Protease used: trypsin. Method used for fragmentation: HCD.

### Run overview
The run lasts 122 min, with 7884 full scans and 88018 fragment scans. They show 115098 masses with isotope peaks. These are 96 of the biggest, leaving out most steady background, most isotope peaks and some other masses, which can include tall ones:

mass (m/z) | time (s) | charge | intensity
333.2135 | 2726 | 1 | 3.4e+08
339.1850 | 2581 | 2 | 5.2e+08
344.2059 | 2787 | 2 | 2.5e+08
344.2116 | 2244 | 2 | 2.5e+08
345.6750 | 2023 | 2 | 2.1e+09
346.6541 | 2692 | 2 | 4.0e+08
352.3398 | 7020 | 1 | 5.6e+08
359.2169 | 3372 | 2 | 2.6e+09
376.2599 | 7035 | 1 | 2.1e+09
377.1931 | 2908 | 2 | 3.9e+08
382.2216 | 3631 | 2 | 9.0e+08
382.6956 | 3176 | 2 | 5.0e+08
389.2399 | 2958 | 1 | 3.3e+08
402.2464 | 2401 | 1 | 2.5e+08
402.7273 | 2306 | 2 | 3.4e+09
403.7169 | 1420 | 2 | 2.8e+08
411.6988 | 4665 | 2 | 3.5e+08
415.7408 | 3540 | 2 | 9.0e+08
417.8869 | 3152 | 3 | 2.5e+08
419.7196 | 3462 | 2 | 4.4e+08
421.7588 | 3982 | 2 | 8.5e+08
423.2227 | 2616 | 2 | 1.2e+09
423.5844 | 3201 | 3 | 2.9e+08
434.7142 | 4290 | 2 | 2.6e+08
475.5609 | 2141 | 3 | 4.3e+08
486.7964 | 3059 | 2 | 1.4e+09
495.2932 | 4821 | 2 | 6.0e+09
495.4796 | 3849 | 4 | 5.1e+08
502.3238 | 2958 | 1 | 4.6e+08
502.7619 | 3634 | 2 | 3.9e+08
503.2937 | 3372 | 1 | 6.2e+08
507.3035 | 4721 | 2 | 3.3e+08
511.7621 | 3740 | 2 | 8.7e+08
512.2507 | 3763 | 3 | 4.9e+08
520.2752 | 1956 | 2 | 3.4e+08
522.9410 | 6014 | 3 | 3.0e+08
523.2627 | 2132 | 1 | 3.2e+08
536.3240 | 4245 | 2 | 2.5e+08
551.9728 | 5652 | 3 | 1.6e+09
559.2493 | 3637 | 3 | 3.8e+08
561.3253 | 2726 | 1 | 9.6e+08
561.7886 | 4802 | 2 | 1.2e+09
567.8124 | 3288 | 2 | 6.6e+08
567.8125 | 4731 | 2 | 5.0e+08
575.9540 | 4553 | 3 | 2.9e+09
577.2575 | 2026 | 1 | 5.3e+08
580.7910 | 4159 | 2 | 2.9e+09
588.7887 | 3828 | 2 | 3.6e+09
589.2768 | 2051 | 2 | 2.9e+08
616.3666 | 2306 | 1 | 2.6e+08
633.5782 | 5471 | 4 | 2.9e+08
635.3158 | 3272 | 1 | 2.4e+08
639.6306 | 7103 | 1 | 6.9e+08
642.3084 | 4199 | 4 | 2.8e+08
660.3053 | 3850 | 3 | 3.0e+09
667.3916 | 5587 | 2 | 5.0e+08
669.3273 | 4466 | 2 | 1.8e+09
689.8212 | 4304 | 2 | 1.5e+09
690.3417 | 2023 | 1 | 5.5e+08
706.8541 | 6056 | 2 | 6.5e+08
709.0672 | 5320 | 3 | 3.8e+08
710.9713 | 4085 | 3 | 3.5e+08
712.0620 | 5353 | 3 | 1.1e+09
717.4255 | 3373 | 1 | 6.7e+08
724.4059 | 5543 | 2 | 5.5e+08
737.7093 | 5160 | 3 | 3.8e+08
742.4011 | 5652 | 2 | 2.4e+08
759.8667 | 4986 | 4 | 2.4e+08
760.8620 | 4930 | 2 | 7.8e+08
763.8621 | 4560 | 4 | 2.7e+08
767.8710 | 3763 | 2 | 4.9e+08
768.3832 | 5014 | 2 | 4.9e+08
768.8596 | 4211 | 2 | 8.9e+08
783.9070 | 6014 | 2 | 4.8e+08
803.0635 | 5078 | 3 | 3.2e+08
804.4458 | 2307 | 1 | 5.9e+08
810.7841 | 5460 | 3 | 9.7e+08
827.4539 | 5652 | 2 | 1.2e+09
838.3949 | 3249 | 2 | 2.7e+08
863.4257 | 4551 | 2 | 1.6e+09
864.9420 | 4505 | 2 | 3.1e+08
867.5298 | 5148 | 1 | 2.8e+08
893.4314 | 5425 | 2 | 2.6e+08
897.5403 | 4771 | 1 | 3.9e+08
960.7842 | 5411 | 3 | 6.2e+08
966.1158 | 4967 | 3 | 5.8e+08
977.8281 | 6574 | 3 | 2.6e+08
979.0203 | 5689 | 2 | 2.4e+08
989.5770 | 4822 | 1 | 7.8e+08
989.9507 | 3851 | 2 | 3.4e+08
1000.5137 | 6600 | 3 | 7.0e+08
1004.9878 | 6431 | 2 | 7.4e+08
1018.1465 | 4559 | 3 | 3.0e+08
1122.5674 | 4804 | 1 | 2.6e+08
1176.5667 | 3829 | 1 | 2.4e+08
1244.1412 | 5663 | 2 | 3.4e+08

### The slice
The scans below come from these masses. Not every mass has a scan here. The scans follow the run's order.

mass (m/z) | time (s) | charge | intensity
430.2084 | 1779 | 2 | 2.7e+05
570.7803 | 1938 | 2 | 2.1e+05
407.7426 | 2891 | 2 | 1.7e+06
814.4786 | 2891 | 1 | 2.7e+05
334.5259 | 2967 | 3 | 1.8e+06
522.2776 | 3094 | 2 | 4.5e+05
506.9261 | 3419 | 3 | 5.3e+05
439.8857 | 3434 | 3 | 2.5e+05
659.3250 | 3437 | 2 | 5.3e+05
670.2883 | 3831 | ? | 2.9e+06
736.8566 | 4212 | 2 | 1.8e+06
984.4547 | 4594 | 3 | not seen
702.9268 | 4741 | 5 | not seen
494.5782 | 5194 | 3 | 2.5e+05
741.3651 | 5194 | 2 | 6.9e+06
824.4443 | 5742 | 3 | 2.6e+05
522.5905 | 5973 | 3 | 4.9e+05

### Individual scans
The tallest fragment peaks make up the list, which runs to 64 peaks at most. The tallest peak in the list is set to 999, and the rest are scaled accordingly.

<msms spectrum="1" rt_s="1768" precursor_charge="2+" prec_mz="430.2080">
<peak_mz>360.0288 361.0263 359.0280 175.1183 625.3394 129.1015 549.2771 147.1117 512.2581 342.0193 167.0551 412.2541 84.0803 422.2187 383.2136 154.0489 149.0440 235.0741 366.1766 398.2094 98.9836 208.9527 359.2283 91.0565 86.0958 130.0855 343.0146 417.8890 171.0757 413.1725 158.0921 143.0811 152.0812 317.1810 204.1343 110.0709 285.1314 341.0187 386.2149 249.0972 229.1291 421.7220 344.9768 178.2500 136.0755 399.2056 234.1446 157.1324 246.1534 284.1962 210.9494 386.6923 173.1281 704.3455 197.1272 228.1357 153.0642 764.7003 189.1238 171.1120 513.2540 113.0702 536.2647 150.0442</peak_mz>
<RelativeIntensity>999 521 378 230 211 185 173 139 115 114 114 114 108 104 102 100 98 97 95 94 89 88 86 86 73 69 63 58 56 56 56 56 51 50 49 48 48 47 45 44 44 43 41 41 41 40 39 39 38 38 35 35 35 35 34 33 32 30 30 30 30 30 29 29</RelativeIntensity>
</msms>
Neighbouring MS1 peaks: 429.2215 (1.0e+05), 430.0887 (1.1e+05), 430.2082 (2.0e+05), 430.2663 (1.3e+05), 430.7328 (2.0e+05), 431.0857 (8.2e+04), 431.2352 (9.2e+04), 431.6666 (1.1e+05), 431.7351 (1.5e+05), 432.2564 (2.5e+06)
Assignments: y1 +R at 175.1183; y2 +A at 246.1534; y3 +H at 383.2136; y4 +E at 512.2581; y5 +I at 625.3394; y6 2+ +M[+15.9949] at 386.6923; b2 +SM[+15.9949] at 235.0741; y1-NH3 at 158.0921; y2-NH3 at 229.1291; b2-CH4SO at 171.0757; parent-CH4SO 2+ at 398.2094; Imm-L/I at 86.0958; Imm-H at 110.0709
Possible sequences:
- SM[+15.9949]IEHAR | 99%

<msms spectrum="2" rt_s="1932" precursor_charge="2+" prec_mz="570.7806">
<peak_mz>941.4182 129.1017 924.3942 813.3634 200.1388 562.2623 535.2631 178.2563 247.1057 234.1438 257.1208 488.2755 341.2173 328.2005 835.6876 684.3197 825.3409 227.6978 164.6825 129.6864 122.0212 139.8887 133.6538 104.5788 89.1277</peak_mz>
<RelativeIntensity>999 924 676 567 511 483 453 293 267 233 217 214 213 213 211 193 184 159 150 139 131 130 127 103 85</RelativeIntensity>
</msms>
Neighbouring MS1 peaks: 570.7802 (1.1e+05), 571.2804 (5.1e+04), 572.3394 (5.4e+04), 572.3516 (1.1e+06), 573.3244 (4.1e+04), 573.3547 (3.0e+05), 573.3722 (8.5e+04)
Assignments: y2 +SK at 234.1438; y6 at 684.3197; y7 +E at 813.3634; y8 +Q at 941.4182; y9 2+ +K at 535.2631; b2 +AK at 200.1388; b3 +Q at 328.2005; y1-H2O at 129.1017; y8-NH3 at 924.3942; parent-NH3 2+ at 562.2623
Possible sequences:
- AKQESYEASK | 99%

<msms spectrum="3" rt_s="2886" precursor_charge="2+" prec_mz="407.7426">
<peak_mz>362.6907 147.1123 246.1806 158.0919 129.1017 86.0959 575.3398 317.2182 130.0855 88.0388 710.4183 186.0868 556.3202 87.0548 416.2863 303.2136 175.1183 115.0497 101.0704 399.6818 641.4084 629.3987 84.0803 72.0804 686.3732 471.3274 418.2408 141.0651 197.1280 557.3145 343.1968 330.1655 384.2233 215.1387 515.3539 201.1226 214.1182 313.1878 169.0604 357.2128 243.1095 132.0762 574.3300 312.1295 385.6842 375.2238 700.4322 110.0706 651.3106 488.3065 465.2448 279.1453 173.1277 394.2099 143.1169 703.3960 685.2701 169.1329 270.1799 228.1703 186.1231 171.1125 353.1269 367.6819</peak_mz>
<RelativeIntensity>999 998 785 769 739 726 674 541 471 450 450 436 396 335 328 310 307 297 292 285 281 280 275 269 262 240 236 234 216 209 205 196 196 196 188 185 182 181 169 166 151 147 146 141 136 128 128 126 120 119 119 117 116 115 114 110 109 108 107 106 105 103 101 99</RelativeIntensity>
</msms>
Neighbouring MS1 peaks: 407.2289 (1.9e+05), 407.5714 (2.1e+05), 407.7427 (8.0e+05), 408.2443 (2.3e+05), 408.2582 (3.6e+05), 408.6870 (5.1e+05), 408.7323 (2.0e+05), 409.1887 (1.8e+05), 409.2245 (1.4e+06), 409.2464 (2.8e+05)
Assignments: y1 +K at 147.1123; y2 +V at 246.1806; y3 +A at 317.2182; y4 +V at 416.2863; y5 +V at 515.3539; y6 +N at 629.3987; y7 +A at 700.4322; b2 +NA at 186.0868; y1-H2O at 129.1017; y1-NH3 at 130.0855; y2-H2O at 228.1703; b2-NH3 at 169.0604; a1 at 87.0548; a2 at 158.0919; int. VVA at 270.1799; int. NVV at 313.1878; int. ANVV at 384.2233; Imm-V at 72.0804; Imm-K-NH3 at 84.0803
Possible sequences:
- NANVVAVK | 99%

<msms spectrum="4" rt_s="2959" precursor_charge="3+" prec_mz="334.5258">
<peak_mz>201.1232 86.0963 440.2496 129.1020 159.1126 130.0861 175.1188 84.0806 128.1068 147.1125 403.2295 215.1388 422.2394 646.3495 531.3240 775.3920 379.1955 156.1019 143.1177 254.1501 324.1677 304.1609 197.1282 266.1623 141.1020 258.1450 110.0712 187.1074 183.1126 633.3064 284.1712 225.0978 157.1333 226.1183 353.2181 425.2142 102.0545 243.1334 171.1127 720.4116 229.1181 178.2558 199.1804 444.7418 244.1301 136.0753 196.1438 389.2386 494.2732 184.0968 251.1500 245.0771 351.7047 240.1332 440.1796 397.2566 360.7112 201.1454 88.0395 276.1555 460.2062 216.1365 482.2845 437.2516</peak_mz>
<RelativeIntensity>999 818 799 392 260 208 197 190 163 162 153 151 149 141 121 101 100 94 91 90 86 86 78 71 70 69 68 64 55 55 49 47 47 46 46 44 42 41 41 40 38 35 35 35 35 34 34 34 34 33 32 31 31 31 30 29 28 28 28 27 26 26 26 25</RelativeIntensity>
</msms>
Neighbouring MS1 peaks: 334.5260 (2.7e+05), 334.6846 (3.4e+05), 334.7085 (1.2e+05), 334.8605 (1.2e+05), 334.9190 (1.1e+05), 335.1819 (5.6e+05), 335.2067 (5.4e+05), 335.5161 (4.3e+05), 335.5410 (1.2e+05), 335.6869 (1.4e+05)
Assignments: y1 +R at 175.1188; y2 +E at 304.1609; y3 +V at 403.2295; y4 +K at 531.3240; y4 2+ at 266.1623; y5 +D at 646.3495; y6 +E at 775.3920; y7 2+ +L at 444.7418; y6-H2O 2+ at 379.1955; a2 at 199.1804; Imm-K-NH3 at 84.0806; Imm-L/I at 86.0963; Imm-D at 88.0395; Imm-E at 102.0545
Possible sequences:
- ILEDKVER | 99%

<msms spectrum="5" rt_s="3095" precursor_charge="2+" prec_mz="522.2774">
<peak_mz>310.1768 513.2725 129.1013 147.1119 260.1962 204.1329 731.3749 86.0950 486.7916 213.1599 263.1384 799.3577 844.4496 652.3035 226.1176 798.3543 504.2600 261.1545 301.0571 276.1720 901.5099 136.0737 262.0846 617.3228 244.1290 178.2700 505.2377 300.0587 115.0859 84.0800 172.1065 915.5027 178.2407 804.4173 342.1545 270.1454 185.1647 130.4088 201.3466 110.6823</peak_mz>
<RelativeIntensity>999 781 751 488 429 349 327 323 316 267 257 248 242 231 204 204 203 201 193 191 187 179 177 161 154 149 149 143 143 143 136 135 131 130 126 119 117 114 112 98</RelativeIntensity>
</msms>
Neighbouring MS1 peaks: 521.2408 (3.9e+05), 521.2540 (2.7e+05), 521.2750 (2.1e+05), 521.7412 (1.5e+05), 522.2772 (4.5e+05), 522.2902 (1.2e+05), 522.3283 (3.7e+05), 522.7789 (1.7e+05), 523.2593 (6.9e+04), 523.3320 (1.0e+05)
Assignments: y1 +K at 147.1119; y2 +N at 261.1545; y5 +NEL at 617.3228; y6 +N at 731.3749; y7 +I at 844.4496; y1-H2O at 129.1013; y2-NH3 at 244.1290; b6-H2O at 652.3035; a2 at 172.1065; parent-H2O 2+ at 513.2725; Imm-K-NH3 at 84.0800; Imm-L/I at 86.0950
Possible sequences:
- QAINNELNK | 99%

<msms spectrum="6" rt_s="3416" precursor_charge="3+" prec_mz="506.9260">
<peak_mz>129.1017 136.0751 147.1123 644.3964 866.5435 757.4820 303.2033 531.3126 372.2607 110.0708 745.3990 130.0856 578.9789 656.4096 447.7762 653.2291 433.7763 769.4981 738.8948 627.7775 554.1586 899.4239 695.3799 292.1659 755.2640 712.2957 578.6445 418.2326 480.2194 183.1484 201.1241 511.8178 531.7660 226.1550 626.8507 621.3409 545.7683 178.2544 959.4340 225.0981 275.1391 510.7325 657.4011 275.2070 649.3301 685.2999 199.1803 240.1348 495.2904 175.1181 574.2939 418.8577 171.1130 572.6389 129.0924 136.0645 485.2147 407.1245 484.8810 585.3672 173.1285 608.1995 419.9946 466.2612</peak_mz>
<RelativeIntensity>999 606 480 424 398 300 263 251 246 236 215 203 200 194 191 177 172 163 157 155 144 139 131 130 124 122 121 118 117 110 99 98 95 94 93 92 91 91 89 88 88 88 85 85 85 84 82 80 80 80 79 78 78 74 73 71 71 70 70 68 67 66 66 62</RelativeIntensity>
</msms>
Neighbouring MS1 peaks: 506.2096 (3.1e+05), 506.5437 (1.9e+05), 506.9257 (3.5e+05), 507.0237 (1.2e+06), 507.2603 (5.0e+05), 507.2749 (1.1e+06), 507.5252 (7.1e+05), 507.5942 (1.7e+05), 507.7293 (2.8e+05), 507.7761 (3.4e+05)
Assignments: y1 +K at 147.1123; y2 +K at 275.2070; y3 +P at 372.2607; y5 +NV at 585.3672; y6 +A at 656.4096; y7 +I at 769.4981; y8 +P at 866.5435; y8 2+ at 433.7763; b4 at 407.1245; b5 +M[+15.9949] at 554.1586; b6 +V at 653.2291; y1-H2O at 129.1017; y1-NH3 at 130.0856; int. PIANV at 495.2904
Possible sequences:
- SM[+15.9949]DGM[+15.9949]VPIANVPKK | 99%

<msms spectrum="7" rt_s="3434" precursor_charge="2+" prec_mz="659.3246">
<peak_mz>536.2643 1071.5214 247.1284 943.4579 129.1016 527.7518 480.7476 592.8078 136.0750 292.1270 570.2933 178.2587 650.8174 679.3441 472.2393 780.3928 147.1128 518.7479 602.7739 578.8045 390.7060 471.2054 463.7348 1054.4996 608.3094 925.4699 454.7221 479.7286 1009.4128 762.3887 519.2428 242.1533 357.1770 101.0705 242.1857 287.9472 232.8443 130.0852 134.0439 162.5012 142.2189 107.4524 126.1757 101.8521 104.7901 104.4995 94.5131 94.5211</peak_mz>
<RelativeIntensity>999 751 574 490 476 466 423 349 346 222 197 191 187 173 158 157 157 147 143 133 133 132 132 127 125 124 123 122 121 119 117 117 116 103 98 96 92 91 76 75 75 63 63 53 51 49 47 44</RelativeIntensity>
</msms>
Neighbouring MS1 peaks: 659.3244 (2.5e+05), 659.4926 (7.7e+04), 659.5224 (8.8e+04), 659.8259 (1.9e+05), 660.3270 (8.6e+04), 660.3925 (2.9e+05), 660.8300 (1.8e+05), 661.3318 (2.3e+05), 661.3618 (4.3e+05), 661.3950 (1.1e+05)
Assignments: y1 +D at 134.0439; y2 +L at 247.1284; y10 2+ at 602.7739; b2 +LK at 242.1857; b5 +DNH at 608.3094; b6 +A at 679.3441; b7 +T at 780.3928; b7 2+ at 390.7060; b8 +Y at 943.4579; b8 2+ at 472.2393; b9 +Q at 1071.5214; b9 2+ at 536.2643; b10 2+ +L at 592.8078; y3-H2O at 357.1770; b7-H2O at 762.3887; b8-H2O at 925.4699; b9-NH3 at 1054.4996; b9-NH3 2+ at 527.7518; parent-NH3 2+ at 650.8174; int. YQ at 292.1270; Imm-Q at 101.0705; Imm-Y at 136.0750
Possible sequences:
- LKDNHATYQLD | 99%

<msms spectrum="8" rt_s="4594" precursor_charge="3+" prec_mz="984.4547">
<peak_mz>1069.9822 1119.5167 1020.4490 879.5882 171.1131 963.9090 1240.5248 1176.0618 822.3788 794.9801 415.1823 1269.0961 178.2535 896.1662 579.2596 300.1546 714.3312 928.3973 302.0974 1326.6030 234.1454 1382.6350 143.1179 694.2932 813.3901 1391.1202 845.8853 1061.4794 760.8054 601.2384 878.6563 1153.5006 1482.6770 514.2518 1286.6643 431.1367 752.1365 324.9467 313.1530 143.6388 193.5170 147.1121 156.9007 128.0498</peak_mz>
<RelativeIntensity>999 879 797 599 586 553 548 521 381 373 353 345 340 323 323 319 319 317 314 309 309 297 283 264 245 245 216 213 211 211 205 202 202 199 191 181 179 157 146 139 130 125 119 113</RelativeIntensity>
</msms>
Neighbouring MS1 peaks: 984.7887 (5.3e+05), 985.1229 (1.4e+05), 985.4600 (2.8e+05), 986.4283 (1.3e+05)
Assignments: y1 +K at 147.1121; y2 +S at 234.1454; y5 +TDE at 579.2596; y6 +D at 694.2932; y7 +K at 822.3788; y10 +SED at 1153.5006; y11 +S at 1240.5248; y13 +NK at 1482.6770; y16 2+ +EED at 928.3973; y17 2+ +A at 963.9090; y18 2+ +L at 1020.4490; y19 2+ +V at 1069.9822; y20 2+ +V at 1119.5167; y21 2+ +L at 1176.0618; y23 2+ +GE at 1269.0961; y24 2+ +D at 1326.6030; y25 2+ +E at 1391.1202; b2 +VA at 171.1131; b3 +E at 300.1546; b4 +D at 415.1823; b6 +GE at 601.2384; b7 +L at 714.3312; b8 +V at 813.3901; y19-NH3 2+ at 1061.4794; y25-NH3 2+ at 1382.6350; a2 at 143.1179; int. EDG at 302.0974
Possible sequences:
- VAEDGELVVLAEEDNKSSEDKDTDESK | 99%

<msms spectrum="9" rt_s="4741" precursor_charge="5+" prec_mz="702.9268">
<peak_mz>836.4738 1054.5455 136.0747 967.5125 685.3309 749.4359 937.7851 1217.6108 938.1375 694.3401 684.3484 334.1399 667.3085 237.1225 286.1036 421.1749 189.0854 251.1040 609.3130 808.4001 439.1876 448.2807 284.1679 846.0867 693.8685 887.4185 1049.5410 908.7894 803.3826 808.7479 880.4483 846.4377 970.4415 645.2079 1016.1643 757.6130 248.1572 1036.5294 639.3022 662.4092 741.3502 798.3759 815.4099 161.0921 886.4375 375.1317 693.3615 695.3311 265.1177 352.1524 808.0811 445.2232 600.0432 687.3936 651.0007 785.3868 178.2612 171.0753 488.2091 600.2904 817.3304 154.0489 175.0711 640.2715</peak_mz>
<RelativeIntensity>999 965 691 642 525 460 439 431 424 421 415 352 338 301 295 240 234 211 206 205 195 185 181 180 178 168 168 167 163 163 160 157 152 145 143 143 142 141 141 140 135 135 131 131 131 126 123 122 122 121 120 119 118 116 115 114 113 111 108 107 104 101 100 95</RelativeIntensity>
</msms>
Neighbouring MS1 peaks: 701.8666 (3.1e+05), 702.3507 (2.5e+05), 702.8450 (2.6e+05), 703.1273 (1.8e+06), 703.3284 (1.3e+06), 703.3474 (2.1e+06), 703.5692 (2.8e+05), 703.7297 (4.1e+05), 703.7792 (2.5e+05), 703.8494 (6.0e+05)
Assignments: none made
Possible sequences: no peptide assigned

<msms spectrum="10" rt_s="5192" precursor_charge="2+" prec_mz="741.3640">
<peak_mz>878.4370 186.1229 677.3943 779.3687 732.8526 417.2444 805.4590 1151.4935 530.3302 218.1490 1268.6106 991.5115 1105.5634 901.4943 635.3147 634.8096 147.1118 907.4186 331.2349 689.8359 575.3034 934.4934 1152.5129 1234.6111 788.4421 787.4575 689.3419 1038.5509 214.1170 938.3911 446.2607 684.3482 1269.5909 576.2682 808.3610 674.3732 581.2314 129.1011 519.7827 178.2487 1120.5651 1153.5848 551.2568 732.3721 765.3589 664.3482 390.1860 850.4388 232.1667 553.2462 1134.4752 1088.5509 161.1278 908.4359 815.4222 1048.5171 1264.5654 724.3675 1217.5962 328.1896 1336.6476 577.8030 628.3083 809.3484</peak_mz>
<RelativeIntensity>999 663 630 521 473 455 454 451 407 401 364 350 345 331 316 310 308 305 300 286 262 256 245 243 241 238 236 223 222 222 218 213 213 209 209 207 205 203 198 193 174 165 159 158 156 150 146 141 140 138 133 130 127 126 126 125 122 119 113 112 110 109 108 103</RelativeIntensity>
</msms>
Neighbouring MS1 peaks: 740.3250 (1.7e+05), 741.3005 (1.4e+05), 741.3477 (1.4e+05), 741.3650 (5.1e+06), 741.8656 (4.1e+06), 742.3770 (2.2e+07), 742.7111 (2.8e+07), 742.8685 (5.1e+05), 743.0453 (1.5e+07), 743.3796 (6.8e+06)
Assignments: y1 +K at 147.1118; y2 +A at 218.1490; y3 +L at 331.2349; y4 +D at 446.2607; y5 +E at 575.3034; y6 +V at 674.3732; y7 +L at 787.4575; y8 +N at 901.4943; y9 +H at 1038.5509; y9 2+ at 519.7827; y10 +D at 1153.5848; y11 +D at 1268.6106; y11 2+ at 634.8096; y12 2+ +V at 684.3482; b2 +NV at 214.1170; b5 +DDH at 581.2314; b7 +NL at 808.3610; b8 +V at 907.4186; b10 +ED at 1151.4935; b11 +L at 1264.5654; y1-H2O at 129.1011; b10-NH3 at 1134.4752; a2 at 186.1229; parent-H2O 2+ at 732.3721; parent-NH3 2+ at 732.8526; y11 2+ M+1 at 635.3147
Possible sequences:
- NVDDHNLVEDLAK | 99%

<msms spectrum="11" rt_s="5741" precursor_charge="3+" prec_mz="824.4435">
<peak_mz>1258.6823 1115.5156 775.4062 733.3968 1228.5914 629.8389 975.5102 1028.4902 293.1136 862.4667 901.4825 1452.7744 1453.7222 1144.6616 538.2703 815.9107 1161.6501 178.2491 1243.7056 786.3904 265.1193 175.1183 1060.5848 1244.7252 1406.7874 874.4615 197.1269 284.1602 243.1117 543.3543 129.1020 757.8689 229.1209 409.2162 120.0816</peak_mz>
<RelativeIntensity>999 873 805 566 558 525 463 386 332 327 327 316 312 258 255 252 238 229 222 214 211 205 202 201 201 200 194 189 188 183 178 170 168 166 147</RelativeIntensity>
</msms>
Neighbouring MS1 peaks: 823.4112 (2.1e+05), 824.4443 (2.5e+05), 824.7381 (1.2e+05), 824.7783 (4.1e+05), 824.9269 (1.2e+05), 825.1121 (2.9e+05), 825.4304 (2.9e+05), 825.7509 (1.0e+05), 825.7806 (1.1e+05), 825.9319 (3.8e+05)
Assignments: y1 +R at 175.1183; y3 +YA at 409.2162; y4 +E at 538.2703; y6 +TF at 786.3904; y8 +NQ at 1028.4902; y9 +S at 1115.5156; y10 +I at 1228.5914; b5 at 543.3543; b12 at 1144.6616; b13 +V at 1243.7056; Imm-F at 120.0816
Possible sequences:
- KITSIATSLGTAVISNQTFEYAR | 90%

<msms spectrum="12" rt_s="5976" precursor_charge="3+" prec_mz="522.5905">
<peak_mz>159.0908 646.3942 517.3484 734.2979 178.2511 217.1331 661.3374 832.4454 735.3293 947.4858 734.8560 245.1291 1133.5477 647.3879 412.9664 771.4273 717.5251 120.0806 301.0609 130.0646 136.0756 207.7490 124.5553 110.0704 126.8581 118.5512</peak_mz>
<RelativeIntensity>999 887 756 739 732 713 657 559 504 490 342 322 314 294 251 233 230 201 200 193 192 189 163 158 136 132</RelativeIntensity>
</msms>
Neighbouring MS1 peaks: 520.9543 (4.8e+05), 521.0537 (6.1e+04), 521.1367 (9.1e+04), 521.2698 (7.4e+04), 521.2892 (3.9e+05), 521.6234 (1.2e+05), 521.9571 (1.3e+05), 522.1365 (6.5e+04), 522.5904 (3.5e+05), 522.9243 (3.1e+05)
Assignments: y4 at 517.3484; y5 +E at 646.3942; y7 +DW at 947.4858; y11 2+ at 734.8560; b2 +PF at 245.1291; b6 at 734.2979; a2 at 217.1331; Imm-F at 120.0806; Imm-W at 159.0908
Possible sequences:
- PFGMWDWETLRK | 99%

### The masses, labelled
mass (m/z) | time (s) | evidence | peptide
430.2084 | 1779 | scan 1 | SM[+15.9949]IEHAR
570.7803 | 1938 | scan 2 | AKQESYEASK
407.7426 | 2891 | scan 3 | NANVVAVK
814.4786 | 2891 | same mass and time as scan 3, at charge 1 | NANVVAVK
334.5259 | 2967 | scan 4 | ILEDKVER
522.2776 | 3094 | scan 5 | QAINNELNK
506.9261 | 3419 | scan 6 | SM[+15.9949]DGM[+15.9949]VPIANVPKK
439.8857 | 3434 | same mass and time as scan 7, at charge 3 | LKDNHATYQLD
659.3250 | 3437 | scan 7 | LKDNHATYQLD
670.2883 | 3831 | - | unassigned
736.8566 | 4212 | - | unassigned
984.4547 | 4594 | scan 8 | VAEDGELVVLAEEDNKSSEDKDTDESK
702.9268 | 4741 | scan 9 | unassigned
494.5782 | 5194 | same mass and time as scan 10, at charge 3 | NVDDHNLVEDLAK
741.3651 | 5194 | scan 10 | NVDDHNLVEDLAK
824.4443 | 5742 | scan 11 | KITSIATSLGTAVISNQTFEYAR
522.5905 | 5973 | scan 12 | PFGMWDWETLRK